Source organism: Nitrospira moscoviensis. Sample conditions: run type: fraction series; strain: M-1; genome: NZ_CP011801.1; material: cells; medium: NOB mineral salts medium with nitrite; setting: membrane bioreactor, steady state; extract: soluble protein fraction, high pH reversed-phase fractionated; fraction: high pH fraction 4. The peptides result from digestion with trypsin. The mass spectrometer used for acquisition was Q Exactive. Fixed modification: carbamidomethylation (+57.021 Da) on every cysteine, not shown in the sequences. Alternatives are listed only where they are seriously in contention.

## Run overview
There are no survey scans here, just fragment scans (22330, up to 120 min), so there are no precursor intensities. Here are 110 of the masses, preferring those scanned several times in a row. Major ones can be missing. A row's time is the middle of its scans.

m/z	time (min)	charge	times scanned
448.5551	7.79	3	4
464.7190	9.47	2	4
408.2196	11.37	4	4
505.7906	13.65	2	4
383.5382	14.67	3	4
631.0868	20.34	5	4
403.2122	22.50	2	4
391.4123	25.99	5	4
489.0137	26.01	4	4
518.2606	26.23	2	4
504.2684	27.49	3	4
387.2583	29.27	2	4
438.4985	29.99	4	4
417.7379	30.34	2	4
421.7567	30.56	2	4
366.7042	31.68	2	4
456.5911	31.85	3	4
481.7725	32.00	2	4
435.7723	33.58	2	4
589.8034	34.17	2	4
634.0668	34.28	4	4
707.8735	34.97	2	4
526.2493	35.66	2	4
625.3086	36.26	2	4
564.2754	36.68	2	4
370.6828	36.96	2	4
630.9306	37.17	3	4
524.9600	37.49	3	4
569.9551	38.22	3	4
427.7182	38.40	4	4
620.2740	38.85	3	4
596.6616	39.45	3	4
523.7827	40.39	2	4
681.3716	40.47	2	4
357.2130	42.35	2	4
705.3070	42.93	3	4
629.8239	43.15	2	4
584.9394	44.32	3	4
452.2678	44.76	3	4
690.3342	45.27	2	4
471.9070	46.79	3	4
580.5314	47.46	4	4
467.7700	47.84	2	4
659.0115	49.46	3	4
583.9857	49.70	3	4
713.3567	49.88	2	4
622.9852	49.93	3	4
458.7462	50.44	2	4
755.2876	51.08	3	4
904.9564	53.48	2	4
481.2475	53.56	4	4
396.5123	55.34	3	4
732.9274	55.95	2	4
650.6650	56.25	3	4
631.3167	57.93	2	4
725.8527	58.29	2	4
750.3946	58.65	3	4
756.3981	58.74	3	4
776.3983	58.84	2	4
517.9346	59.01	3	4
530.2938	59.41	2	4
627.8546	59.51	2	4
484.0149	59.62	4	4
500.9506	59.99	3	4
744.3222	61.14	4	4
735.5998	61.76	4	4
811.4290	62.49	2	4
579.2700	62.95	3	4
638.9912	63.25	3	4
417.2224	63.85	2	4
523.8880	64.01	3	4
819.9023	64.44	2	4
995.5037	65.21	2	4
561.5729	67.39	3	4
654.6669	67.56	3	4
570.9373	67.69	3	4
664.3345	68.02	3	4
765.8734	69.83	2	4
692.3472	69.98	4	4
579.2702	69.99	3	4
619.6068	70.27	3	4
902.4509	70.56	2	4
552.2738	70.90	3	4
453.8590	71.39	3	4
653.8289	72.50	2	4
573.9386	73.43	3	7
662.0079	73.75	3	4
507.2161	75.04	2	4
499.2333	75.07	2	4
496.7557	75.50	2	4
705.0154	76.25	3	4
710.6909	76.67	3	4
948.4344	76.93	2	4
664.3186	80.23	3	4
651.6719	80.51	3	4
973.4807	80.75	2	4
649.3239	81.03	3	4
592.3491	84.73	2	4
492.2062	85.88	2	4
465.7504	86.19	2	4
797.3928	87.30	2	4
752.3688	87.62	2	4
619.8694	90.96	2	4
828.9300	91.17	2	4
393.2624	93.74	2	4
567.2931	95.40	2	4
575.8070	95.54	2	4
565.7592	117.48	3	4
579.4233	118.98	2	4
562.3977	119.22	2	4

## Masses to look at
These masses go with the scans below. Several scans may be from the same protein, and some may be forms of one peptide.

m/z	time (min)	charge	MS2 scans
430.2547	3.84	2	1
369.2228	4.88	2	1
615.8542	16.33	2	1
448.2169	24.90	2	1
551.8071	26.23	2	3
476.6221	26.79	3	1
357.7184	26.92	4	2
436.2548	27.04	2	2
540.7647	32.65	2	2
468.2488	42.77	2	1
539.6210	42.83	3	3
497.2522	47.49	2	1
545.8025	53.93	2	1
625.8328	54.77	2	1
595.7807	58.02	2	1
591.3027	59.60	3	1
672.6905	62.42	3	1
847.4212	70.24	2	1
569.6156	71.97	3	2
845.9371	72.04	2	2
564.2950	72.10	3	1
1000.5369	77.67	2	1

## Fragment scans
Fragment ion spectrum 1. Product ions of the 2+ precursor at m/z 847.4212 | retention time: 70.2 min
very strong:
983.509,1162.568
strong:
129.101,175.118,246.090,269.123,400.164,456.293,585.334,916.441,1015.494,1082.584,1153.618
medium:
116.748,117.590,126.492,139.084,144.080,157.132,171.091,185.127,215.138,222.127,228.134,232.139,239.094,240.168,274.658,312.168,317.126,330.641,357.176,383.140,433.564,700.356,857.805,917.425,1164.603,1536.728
Putative peptide: MNATIFVTDDEPAIR via the M+1 peak 90%
Protein: Acetoacetate metabolism regulatory protein AtoC (atoC, A0A0K2GF92)
Ion assignments:
- 1162.568: y10
- 175.118: y1
- 1015.494: y9
- 916.441: y8
- 456.293: y4
- 585.334: y5
- 400.164: b4-H2O
- 246.090: b2
- 700.356: y6
- 317.126: b3

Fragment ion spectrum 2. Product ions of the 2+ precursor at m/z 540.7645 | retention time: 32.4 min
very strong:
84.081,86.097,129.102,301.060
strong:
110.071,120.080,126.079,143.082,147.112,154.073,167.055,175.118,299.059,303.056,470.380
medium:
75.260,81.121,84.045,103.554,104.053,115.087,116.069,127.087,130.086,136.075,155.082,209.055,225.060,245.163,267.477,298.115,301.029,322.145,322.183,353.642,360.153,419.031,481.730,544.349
Putative peptide: unidentified

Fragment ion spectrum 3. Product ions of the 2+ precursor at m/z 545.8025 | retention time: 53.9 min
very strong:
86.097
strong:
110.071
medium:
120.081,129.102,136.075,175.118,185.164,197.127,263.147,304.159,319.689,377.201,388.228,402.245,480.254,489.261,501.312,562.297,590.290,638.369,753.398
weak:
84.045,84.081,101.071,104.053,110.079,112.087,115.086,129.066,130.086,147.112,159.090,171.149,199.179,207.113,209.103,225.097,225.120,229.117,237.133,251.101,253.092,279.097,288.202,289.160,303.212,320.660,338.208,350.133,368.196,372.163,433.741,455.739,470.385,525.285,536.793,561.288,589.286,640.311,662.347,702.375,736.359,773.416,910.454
Putative peptide: (-17.03)-QLIDHVNRL 99%
Protein: AMP nucleosidase (NITMOv2_4287, A0A0K2GIH1)
Ion assignments:
- 86.097: Imm-L/I
- 110.071: Imm-H
- 501.312: y4
- 319.689: y5++
- 638.369: y5
- 377.201: y6++
- 402.245: y3
- 753.398: y6
- 590.290: b5
- 197.127: a2
- 480.254: b8++
- 562.297: a5
- 368.196: y6-H2O++
- 225.097: DH-CO internal
- 253.092: DH internal
- 229.117: ID internal
- 536.793: prec-H2O++
- 433.741: y7++
- 84.045: a1
- 112.087: Imm-R-NH3
- 288.202: y2
- 101.071: Imm-Q
- 207.113: b2-H2O
- 338.208: b3
- 225.120: b2
- 237.133: HV internal

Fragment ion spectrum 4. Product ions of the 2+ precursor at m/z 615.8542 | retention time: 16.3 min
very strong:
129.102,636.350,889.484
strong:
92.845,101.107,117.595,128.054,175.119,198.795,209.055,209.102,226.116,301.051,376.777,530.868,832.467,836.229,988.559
Putative peptide: KNVGPVPGIGHR 90%
Protein: ATP citrate lyase, alpha subunit (aclA, A0A0K2G940)
Ion assignments:
- 889.484: y9
- 636.350: y6
- 175.119: y1
- 832.467: y8
- 101.107: a1
- 988.559: y10
- 226.116: b2-NH3

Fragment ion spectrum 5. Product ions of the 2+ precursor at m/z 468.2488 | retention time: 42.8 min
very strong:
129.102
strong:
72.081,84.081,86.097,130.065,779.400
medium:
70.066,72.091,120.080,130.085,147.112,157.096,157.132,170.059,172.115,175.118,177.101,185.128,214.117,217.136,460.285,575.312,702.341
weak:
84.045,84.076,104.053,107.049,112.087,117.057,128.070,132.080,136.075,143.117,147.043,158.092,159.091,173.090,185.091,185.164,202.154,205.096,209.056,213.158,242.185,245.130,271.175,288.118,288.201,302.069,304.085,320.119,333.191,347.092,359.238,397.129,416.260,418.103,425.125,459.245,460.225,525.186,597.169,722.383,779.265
Putative peptide: GVGFDTALR 99%
Protein: Carboxypeptidase regulatory-like domain-containing protein (NITMOv2_3746, A0A0K2GHM8)
Ion assignments:
- 129.102: a2
- 86.097: Imm-L/I
- 72.081: Imm-V
- 779.400: y7
- 157.096: b2
- 120.080: Imm-F
- 575.312: y5
- 460.285: y4
- 175.118: y1
- 177.101: GF-CO internal
- 185.128: AL internal
- 157.132: AL-CO internal
- 214.117: b3
- 205.096: GF internal
- 722.383: y6
- 459.245: prec-H2O++
- 359.238: y3
- 271.175: y2-NH3
- 112.087: Imm-R-NH3
- 288.201: y2
- 288.118: DTA internal
- 158.092: y1-NH3
- 173.090: TA internal

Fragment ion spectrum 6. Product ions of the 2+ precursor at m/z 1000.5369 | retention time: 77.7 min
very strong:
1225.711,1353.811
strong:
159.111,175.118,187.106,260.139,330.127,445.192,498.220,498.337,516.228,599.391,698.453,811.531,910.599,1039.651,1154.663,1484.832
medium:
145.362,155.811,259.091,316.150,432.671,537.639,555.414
Putative peptide: SVEEAMKADEVIVTPLIR 99%
Protein: ATP citrate lyase, alpha subunit (aclA, A0A0K2G940)
Ion assignments:
- 1225.711: y11
- 1353.811: y12
- 175.118: y1
- 330.127: EEA internal
- 1039.651: y9
- 516.228: b5
- 498.337: y4
- 698.453: y6
- 1154.663: y10
- 811.531: y7
- 498.220: b5-H2O
- 445.192: b4
- 1484.832: y13
- 159.111: a2
- 599.391: y5
- 260.139: MK internal
- 187.106: b2
- 910.599: y8
- 259.091: EE internal
- 316.150: b3

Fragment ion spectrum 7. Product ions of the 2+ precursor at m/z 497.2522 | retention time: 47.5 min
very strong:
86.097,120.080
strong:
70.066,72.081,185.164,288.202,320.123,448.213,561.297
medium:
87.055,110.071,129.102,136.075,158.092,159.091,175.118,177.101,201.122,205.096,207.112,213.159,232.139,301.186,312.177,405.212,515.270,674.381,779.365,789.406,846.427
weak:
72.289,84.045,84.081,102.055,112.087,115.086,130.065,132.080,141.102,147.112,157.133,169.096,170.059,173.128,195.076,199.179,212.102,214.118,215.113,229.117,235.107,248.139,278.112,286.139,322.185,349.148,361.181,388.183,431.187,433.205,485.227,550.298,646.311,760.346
Putative peptide: FGDLLSEGR 99%
Protein: AMP nucleosidase (NITMOv2_4287, A0A0K2GIH1)
Ion assignments:
- 120.080: Imm-F
- 86.097: Imm-L/I
- 320.123: b3
- 561.297: y5
- 448.213: y4
- 175.118: y1
- 232.139: y2
- 205.096: b2
- 674.381: y6
- 846.427: y8
- 789.406: y7
- 177.101: a2
- 201.122: LS internal
- 158.092: y1-NH3
- 405.212: a4
- 112.087: Imm-R-NH3
- 286.139: GDL internal
- 215.113: y2-NH3
- 84.045: Imm-E-H2O
- 102.055: Imm-E
- 361.181: y3
- 229.117: DL internal
- 433.205: b4
- 173.128: LS-CO internal
- 431.187: y4-NH3

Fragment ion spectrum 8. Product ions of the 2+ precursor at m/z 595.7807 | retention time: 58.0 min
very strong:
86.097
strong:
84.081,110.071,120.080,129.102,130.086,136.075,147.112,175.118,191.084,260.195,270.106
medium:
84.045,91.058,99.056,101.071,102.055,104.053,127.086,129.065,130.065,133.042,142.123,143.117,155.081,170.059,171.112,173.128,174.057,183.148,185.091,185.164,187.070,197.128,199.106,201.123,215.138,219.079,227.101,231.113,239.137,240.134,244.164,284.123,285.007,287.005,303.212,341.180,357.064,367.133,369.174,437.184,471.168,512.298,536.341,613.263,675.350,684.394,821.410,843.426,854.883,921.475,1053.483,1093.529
Putative peptide: M(+15.99)AEFCYLIK 99%
Protein: ATP citrate lyase, alpha subunit (aclA, A0A0K2G940)
Ion assignments:
- 86.097: Imm-L/I
- 129.102: y1-H2O
- 147.112: y1
- 136.075: Imm-Y
- 84.081: Imm-K-NH3
- 191.084: a2
- 260.195: y2
- 130.086: y1-NH3
- 120.080: Imm-F
- 219.079: b2
- 155.081: b2-CH4SO
- 84.045: Imm-E-H2O
- 102.055: Imm-E
- 104.053: Imm-M
- 471.168: FCY internal
- 536.341: y4
- 133.042: Imm-C(cam)
- 284.123: b3-CH4SO
- 437.184: CYL internal

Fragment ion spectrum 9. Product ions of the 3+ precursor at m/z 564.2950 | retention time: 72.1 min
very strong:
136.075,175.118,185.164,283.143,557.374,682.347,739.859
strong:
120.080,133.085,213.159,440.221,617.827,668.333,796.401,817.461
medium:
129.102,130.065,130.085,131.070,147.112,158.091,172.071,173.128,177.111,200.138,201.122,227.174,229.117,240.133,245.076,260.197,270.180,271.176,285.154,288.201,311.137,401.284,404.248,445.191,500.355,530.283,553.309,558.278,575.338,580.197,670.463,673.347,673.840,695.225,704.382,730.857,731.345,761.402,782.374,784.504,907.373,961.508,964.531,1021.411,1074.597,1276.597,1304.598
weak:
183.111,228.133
Putative peptide: VLDEGQAGDNIGVLLR with a sodium ion in place of a proton (+21.982 Da) (unlocalised) 90%
Protein: Elongation factor Tu (tufB, A0A0K2G9S8)
Ion assignments:
- 739.859: y14++
- 185.164: a2
- 682.347: y13++
- 557.374: y5
- 175.118: y1
- 617.827: y12++
- 796.401: y15++
- 213.159: b2
- 401.284: y3
- 1021.411: b10
- 673.840: y13-NH3++
- 731.345: y14-NH3++
- 961.508: y9-NH3
- 784.504: y7
- 285.154: NIG internal
- 245.076: DE internal
- 200.138: NI-CO internal
- 271.176: y2-NH3
- 907.373: b9
- 229.117: LD internal
- 673.347: y13-H2O++
- 158.091: y1-NH3
- 500.355: y4
- 227.174: LL internal
- 288.201: y2
- 270.180: IGV internal
- 201.122: LD-CO internal
- 670.463: y6
- 730.857: y14-H2O++
- 228.133: NI internal

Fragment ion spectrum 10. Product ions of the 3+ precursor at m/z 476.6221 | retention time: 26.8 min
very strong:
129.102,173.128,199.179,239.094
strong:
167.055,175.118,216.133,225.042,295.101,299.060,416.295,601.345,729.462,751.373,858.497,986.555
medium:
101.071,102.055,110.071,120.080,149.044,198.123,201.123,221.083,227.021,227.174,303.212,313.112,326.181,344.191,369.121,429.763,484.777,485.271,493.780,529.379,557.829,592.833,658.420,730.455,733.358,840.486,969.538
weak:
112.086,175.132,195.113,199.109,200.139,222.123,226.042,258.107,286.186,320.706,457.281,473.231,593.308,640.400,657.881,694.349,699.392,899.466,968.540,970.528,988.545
Putative peptide: LISKQEAEIIKR 99%
Protein: ATP citrate lyase, alpha subunit (aclA, A0A0K2G940)
Ion assignments:
- 199.179: a2
- 173.128: IS-CO internal
- 175.118: y1
- 986.555: y8
- 216.133: SK internal
- 601.345: y10++
- 858.497: y7
- 416.295: y3
- 729.462: y6
- 529.379: y4
- 658.420: y5
- 303.212: y2
- 485.271: y8-NH3++
- 557.829: y9++
- 227.174: b2
- 201.123: IS internal
- 484.777: y8-H2O++
- 969.538: y8-NH3
- 344.191: SKQ internal
- 198.123: SK-H2O internal
- 102.055: Imm-E
- 101.071: Imm-Q
- 493.780: y8++
- 326.181: SKQ-H2O internal
- 592.833: y10-NH3++
- 840.486: y7-H2O
- 200.139: y3-NH3++
- 258.107: QE internal
- 899.466: b8
- 112.086: Imm-R-NH3
- 699.392: b6
- 473.231: SKQE internal
- 320.706: y5-H2O++
- 968.540: y8-H2O
- 286.186: y2-NH3
- 657.881: y11++

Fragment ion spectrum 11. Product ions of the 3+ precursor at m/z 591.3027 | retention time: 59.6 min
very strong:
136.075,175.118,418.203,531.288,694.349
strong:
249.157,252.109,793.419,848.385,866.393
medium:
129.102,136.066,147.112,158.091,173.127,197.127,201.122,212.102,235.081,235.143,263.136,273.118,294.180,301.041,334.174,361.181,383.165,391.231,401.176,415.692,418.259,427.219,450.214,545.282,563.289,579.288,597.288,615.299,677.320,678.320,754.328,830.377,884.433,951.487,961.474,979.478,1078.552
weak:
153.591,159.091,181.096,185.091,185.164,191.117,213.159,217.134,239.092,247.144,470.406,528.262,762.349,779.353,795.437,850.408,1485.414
Putative peptide: NHPTIN(+0.98)TSLVYIGADR 99%
Protein: ATP citrate lyase, alpha subunit (aclA, A0A0K2G940)
Ion assignments:
- 694.349: y6
- 418.203: y4
- 136.075: Imm-Y
- 175.118: y1
- 531.288: y5
- 252.109: b2
- 793.419: y7
- 848.385: b8-H2O
- 866.393: b8
- 979.478: b9
- 1078.552: b10
- 961.474: b9-H2O
- 235.081: b2-NH3
- 273.118: y2-NH3
- 235.143: VY-CO internal
- 545.282: b5-H2O
- 158.091: y1-NH3
- 201.122: SL internal
- 563.289: b5
- 401.176: y4-NH3
- 361.181: y3
- 173.127: SL-CO internal
- 678.320: b6
- 450.214: b4
- 427.219: PTIN(+0.98) internal
- 334.174: YIG internal
- 677.320: y6-NH3
- 263.136: VY internal
- 951.487: a9
- 615.299: PTIN(+0.98)TS internal
- 779.353: b7
- 185.164: LV-CO internal
- 528.262: PTIN(+0.98)T internal
- 213.159: LV internal
- 181.096: y3++
- 762.349: b7-NH3

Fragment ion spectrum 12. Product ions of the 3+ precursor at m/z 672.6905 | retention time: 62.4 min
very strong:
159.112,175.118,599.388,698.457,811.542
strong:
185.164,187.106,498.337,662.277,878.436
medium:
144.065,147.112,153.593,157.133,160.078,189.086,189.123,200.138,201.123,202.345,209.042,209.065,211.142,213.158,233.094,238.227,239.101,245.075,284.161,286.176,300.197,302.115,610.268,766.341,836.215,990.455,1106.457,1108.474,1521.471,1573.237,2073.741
Relative to scan 6, the neutral mass is about 15.99 Da heavier. Shared peaks include scan 6's b2, y1, y4, y5, y6 and y7.
Putative peptide: SVEEAM(+15.99)KADEVIVTPLIR 90%
Protein: ATP citrate lyase, alpha subunit (aclA, A0A0K2G940)
Ion assignments:
- 698.457: y6
- 159.112: a2
- 175.118: y1
- 599.388: y5
- 811.542: y7
- 498.337: y4
- 187.106: b2
- 185.164: VI-CO internal
- 1106.457: b10
- 201.123: VT internal
- 211.142: PL internal
- 213.158: VI internal
- 300.197: y5++
- 200.138: KA internal
- 245.075: DE internal

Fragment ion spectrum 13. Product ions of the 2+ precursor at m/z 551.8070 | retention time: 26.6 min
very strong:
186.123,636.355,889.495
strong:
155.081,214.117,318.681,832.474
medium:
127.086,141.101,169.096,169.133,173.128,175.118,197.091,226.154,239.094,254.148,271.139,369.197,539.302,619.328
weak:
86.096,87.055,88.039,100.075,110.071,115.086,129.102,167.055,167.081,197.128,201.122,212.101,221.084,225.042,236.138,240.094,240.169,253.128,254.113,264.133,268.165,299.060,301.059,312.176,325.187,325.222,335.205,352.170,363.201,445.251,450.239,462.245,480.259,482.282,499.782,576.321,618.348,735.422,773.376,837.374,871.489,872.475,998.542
Against scan 4, the neutral mass is about 128.09 Da lighter. Shared peaks include scan 4's y1, y6, y8 and y9.
Putative peptide: NVGPVPGIGHR 99%
Protein: ATP citrate lyase, alpha subunit (aclA, A0A0K2G940)
Ion assignments:
- 186.123: a2
- 636.355: y6
- 889.495: y9
- 214.117: b2
- 155.081: GP internal
- 318.681: y6++
- 832.474: y8
- 169.133: PV-CO internal
- 127.086: GP-CO internal
- 175.118: y1
- 254.148: VGP internal
- 619.328: y6-NH3
- 271.139: b3
- 197.091: b2-NH3
- 369.197: y3
- 539.302: y5
- 197.128: PV internal
- 254.113: b3-NH3
- 735.422: y7
- 462.245: PGIGH internal
- 87.055: a1
- 872.475: y9-NH3
- 482.282: y4
- 268.165: PGI internal
- 352.170: y3-NH3
- 445.251: y9++
- 312.176: y2
- 253.128: b3-H2O
- 86.096: Imm-L/I
- 325.187: PGIG internal
- 110.071: Imm-H

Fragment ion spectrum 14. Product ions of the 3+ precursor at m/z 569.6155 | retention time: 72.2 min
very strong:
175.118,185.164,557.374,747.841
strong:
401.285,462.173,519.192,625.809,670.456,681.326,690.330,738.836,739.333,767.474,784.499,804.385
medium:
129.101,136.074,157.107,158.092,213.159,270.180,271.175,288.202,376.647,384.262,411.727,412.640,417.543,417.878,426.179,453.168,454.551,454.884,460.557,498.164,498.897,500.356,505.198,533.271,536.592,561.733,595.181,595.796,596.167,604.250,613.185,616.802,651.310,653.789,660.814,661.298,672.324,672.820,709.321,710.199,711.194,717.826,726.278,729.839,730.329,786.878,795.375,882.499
Compared with scan 9, this peptide measures about 15.96 Da heavier. Shared peaks include that scan's b2, y1, y2, y3, y4, y5, y6 and y7. Moved by the same mass, divided by the ion's charge: that scan's y12++ to 625.809, y13++ to 690.330, y14++ to 747.841, y15++ to 804.385.
Putative peptide: VLDEGQAGDNIGVLLR with a calcium ion in place of two protons (+37.947 Da) (unlocalised) 90%
Protein: Elongation factor Tu (tufB, A0A0K2G9S8)
Ion assignments:
- 185.164: a2
- 557.374: y5
- 175.118: y1
- 747.841: y14++
- 784.499: y7
- 739.333: y14-NH3++
- 690.330: y13++
- 738.836: y14-H2O++
- 804.385: y15++
- 681.326: y13-H2O++
- 625.809: y12++
- 767.474: y7-NH3
- 670.456: y6
- 401.285: y3
- 213.159: b2
- 795.375: y15-H2O++
- 536.592: y15+++
- 460.557: y13+++
- 500.356: y4
- 616.802: y12-H2O++
- 288.202: y2
- 533.271: y10++
- 271.175: y2-NH3
- 270.180: IGV internal
- 498.897: y14+++
- 158.092: y1-NH3
- 384.262: y3-NH3
- 157.107: y1-H2O

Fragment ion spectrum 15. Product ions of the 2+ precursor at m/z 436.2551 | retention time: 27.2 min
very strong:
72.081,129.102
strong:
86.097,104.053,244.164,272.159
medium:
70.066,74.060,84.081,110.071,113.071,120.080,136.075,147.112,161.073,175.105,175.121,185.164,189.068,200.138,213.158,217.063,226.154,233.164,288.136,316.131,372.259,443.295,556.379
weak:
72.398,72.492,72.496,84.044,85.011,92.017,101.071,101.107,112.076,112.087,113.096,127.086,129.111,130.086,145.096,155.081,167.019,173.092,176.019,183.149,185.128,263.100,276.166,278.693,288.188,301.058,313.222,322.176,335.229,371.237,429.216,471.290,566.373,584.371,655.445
Putative peptide: (+27.99)-GMVLAKPK 90%
Protein: Elongation factor Tu (tufB, A0A0K2G9S8)
Ion assignments:
- 72.081: Imm-V
- 129.102: y1-H2O
- 244.164: y2
- 86.097: Imm-L/I
- 104.053: Imm-M
- 556.379: y5
- 189.068: a2
- 70.066: Imm-P
- 316.131: b3
- 443.295: y4
- 200.138: AK internal
- 84.081: Imm-K-NH3
- 185.164: VL-CO internal
- 288.136: a3
- 226.154: y2-H2O
- 217.063: b2
- 372.259: y3
- 147.112: y1
- 213.158: VL internal
- 655.445: y6
- 313.222: LAK internal
- 278.693: y5++
- 185.128: LA internal
- 101.107: Imm-K
- 130.086: y1-NH3
- 429.216: b4

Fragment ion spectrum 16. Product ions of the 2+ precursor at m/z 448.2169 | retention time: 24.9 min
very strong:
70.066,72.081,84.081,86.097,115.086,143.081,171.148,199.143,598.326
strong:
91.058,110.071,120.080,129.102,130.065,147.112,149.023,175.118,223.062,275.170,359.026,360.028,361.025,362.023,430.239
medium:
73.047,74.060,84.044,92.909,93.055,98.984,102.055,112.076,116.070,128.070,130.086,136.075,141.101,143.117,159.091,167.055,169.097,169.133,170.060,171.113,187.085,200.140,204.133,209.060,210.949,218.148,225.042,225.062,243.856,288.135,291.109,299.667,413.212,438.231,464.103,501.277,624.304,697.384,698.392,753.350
Putative peptide: AAEWYGAK 99%
Protein: ATP citrate lyase, alpha subunit (aclA, A0A0K2G940)
Ion assignments:
- 115.086: a2
- 84.081: Imm-K-NH3
- 143.081: b2
- 129.102: y1-H2O
- 275.170: y3
- 147.112: y1
- 438.231: y4
- 136.075: Imm-Y
- 130.086: y1-NH3
- 624.304: y5
- 159.091: Imm-W
- 102.055: Imm-E
- 84.044: Imm-E-H2O
- 753.350: y6
- 218.148: y2
- 200.140: y2-H2O

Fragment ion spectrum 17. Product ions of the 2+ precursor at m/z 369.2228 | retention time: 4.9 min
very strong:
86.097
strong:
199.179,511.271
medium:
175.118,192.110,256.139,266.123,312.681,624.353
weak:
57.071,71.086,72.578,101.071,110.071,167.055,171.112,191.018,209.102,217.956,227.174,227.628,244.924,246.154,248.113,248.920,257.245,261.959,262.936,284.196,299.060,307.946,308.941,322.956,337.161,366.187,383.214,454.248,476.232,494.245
Putative peptide: LLGAHAR 99%
Protein: ATP citrate lyase, alpha subunit (aclA, A0A0K2G940)
Ion assignments:
- 86.097: Imm-L/I
- 511.271: y5
- 199.179: a2
- 175.118: y1
- 256.139: y5++
- 312.681: y6++
- 624.353: y6
- 266.123: GAH internal
- 110.071: Imm-H
- 246.154: y2
- 227.174: b2
- 383.214: y3
- 494.245: y5-NH3
- 454.248: y4
- 337.161: GAHA internal
- 227.628: y4++
- 366.187: y3-NH3
- 209.102: AH internal
- 171.112: LG internal
- 284.196: b3

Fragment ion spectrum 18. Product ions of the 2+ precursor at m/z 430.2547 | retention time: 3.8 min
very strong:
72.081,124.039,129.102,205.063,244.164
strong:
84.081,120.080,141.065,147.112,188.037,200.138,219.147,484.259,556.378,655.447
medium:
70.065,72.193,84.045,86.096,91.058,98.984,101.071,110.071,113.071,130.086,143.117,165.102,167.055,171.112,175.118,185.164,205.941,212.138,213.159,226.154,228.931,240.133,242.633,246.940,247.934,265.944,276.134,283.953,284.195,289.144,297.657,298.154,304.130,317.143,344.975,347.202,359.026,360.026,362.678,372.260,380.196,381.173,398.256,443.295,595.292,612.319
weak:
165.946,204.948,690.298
Against scan 15, this peptide measures about 12.00 Da lighter. Recurring here: that scan's y1, y2, y3, y4, y5 and y6. Shifted by that mass: scan 15's b2 to 205.063, b3 to 304.130.
Putative peptide: GM(+15.99)VLAKPK 99%
Protein: Elongation factor Tu (tufB, A0A0K2G9S8)
Ion assignments:
- 129.102: y1-H2O
- 72.081: Imm-V
- 205.063: b2
- 244.164: y2
- 141.065: b2-CH4SO
- 556.378: y5
- 655.447: y6
- 84.081: Imm-K-NH3
- 147.112: y1
- 443.295: y4
- 304.130: b3
- 226.154: y2-H2O
- 372.260: y3
- 398.256: prec-CH4SO++
- 70.065: Imm-P
- 86.096: Imm-L/I
- 240.133: b3-CH4SO
- 130.086: y1-NH3
- 276.134: a3
- 284.195: VLA internal

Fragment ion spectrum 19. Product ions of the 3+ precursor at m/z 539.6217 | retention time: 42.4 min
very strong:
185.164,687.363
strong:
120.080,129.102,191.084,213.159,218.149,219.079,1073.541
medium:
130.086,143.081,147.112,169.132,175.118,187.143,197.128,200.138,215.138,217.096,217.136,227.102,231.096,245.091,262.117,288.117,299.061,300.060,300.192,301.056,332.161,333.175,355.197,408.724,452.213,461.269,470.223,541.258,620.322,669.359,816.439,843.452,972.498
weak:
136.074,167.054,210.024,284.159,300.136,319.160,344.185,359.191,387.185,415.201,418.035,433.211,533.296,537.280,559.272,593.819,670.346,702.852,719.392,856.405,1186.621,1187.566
Putative peptide: LVSMITEGVPEKDAK 99%
Protein: ATP citrate lyase, alpha subunit (aclA, A0A0K2G940)
Ion assignments:
- 185.164: a2
- 687.363: y6
- 219.079: SM internal
- 191.084: SM-CO internal
- 213.159: b2
- 218.149: y2
- 129.102: y1-H2O
- 1073.541: y10
- 470.223: PEKD internal
- 843.452: y8
- 355.197: PEK internal
- 169.132: VP-CO internal
- 461.269: y4
- 215.138: IT internal
- 147.112: y1
- 197.128: VP internal
- 541.258: PEKDA internal
- 972.498: y9
- 288.117: TEG internal
- 130.086: y1-NH3
- 332.161: SMI internal
- 333.175: y3
- 231.096: TE internal
- 227.102: PE internal
- 669.359: y6-H2O
- 187.143: IT-CO internal
- 200.138: y2-H2O
- 300.192: b3
- 433.211: SMIT internal
- 344.185: y6++
- 1186.621: y11
- 537.280: y10++
- 387.185: TEGV internal
- 702.852: y13++
- 593.819: y11++

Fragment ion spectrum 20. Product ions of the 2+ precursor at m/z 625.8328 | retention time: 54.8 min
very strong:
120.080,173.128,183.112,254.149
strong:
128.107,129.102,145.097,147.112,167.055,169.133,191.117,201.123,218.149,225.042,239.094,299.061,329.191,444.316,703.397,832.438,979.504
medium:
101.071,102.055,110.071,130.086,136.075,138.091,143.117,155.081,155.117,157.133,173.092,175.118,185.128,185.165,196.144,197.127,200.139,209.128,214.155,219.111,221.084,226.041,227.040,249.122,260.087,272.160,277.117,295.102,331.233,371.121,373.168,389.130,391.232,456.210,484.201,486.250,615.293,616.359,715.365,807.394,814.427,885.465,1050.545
Putative peptide: VTAFESGDLLAK 99%
Protein: Acetoacetate metabolism regulatory protein AtoC (atoC, A0A0K2GF92)
Ion assignments:
- 183.112: b2-H2O
- 173.128: a2
- 254.149: b3-H2O
- 120.080: Imm-F
- 201.123: b2
- 703.397: y7
- 129.102: y1-H2O
- 191.117: AF-CO internal
- 832.438: y8
- 218.149: y2
- 145.097: TA-CO internal
- 444.316: y4
- 147.112: y1
- 979.504: y9
- 157.133: LA-CO internal
- 1050.545: y10
- 331.233: y3
- 277.117: FE internal
- 173.092: TA internal
- 373.168: SGDL internal
- 102.055: Imm-E
- 219.111: AF internal
- 130.086: y1-NH3
- 814.427: y8-H2O
- 249.122: FE-CO internal
- 260.087: SGD internal
- 185.128: LA internal
- 272.160: b3
- 200.139: y2-H2O
- 616.359: y6
- 155.081: TA-H2O internal
- 389.130: ESGD internal

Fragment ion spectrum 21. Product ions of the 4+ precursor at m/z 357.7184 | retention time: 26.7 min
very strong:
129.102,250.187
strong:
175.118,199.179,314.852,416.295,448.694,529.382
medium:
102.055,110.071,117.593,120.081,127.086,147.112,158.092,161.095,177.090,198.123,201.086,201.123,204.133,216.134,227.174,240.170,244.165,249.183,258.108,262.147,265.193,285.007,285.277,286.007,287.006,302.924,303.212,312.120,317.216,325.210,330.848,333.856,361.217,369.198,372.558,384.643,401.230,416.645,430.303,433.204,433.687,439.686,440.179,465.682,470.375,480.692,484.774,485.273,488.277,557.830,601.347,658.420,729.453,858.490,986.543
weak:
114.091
Same neutral mass as scan 10, at another charge and at about the same time. The peaks in common include that scan's y1, y2, y3, y4, y5, y6, y9++ and y10++.
Putative peptide: LISKQEAEIIKR 99%
Protein: ATP citrate lyase, alpha subunit (aclA, A0A0K2G940)
Ion assignments:
- 175.118: y1
- 199.179: a2
- 416.295: y3
- 529.382: y4
- 303.212: y2
- 485.273: y8-NH3++
- 484.774: y8-H2O++
- 601.347: y10++
- 658.420: y5
- 729.453: y6
- 102.055: Imm-E
- 265.193: y4++
- 227.174: b2
- 158.092: y1-NH3
- 557.830: y9++
- 401.230: y10+++

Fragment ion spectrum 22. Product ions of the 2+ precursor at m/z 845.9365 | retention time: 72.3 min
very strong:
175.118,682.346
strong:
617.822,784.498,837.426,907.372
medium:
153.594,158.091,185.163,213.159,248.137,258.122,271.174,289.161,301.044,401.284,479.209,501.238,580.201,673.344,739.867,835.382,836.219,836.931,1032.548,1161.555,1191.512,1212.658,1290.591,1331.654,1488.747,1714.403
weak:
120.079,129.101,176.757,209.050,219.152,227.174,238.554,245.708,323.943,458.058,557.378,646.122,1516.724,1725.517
Putative peptide: VLDEGQAGDNIGVLLR + a sodium ion in place of a proton (+21.982 Da) (site open) 40%
Protein: Elongation factor Tu (tufB, A0A0K2G9S8), if the peptide is right
Ion assignments:
- 175.118: y1
- 784.498: y7
- 907.372: b9
- 837.426: prec-NH3++
- 836.931: prec-H2O++
- 185.163: a2
- 479.209: b4
- 1191.512: b12
- 1290.591: b13
- 1212.658: y12
- 271.174: y2-NH3
- 213.159: b2
- 158.091: y1-NH3
- 739.867: y14++
- 401.284: y3
- 227.174: LL internal
- 557.378: y5

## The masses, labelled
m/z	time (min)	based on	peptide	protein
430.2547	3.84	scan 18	GM(+15.99)VLAKPK	tufB
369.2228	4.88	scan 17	LLGAHAR	aclA
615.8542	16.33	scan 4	KNVGPVPGIGHR	aclA
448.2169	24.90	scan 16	AAEWYGAK	aclA
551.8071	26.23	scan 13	NVGPVPGIGHR	aclA
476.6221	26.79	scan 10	LISKQEAEIIKR	aclA
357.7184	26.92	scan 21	LISKQEAEIIKR	aclA
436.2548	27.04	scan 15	(+27.99)-GMVLAKPK	tufB
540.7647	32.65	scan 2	unassigned	-
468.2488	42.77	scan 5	GVGFDTALR	Carboxypeptidase regulatory-like domain-containing protein (A0A0K2GHM8)
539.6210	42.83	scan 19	LVSMITEGVPEKDAK	aclA
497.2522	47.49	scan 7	FGDLLSEGR	AMP nucleosidase (A0A0K2GIH1)
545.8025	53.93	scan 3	(-17.03)-QLIDHVNRL	AMP nucleosidase (A0A0K2GIH1)
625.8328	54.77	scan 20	VTAFESGDLLAK	atoC
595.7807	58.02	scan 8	M(+15.99)AEFCYLIK	aclA
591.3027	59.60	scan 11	NHPTIN(+0.98)TSLVYIGADR	aclA
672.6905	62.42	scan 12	SVEEAM(+15.99)KADEVIVTPLIR	aclA
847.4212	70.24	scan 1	MNATIFVTDDEPAIR via the M+1 peak	atoC
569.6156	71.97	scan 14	VLDEGQAGDNIGVLLR and a calcium ion in place of two protons (+37.947 Da), position not fixed by the fragments	tufB
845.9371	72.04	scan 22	VLDEGQAGDNIGVLLR + a sodium ion in place of a proton (+21.982 Da) (site open) (only a guess)	tufB, if the peptide is right
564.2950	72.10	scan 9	VLDEGQAGDNIGVLLR + a sodium ion in place of a proton (+21.982 Da) (site open)	tufB
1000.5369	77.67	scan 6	SVEEAMKADEVIVTPLIR	aclA

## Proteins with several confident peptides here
- Scans 1 and 20: 2 peptides of Acetoacetate metabolism regulatory protein AtoC (atoC, A0A0K2GF92). These scans cover residues 1-15 and 29-40 of its 463 residues.
- Scans 3 and 7: 2 peptides of AMP nucleosidase (NITMOv2_4287, A0A0K2GIH1). These scans cover residues 299-307 and 343-351 of its 351 residues.
- Scans 4, 6, 8, 10, 11, 12, 13, 16, 17, 19 and 21: 9 peptides of ATP citrate lyase, alpha subunit (aclA, A0A0K2G940). These scans cover residues 26-34, 75-90, 106-127, 240-247, 339-356, 396-407 and 480-491 of its 606 residues.
- Scans 9, 14, 15 and 18: 2 peptides of Elongation factor Tu (tufB, A0A0K2G9S8). These scans cover residues 272-287 and 297-304 of its 401 residues. Scan 22 may belong here too.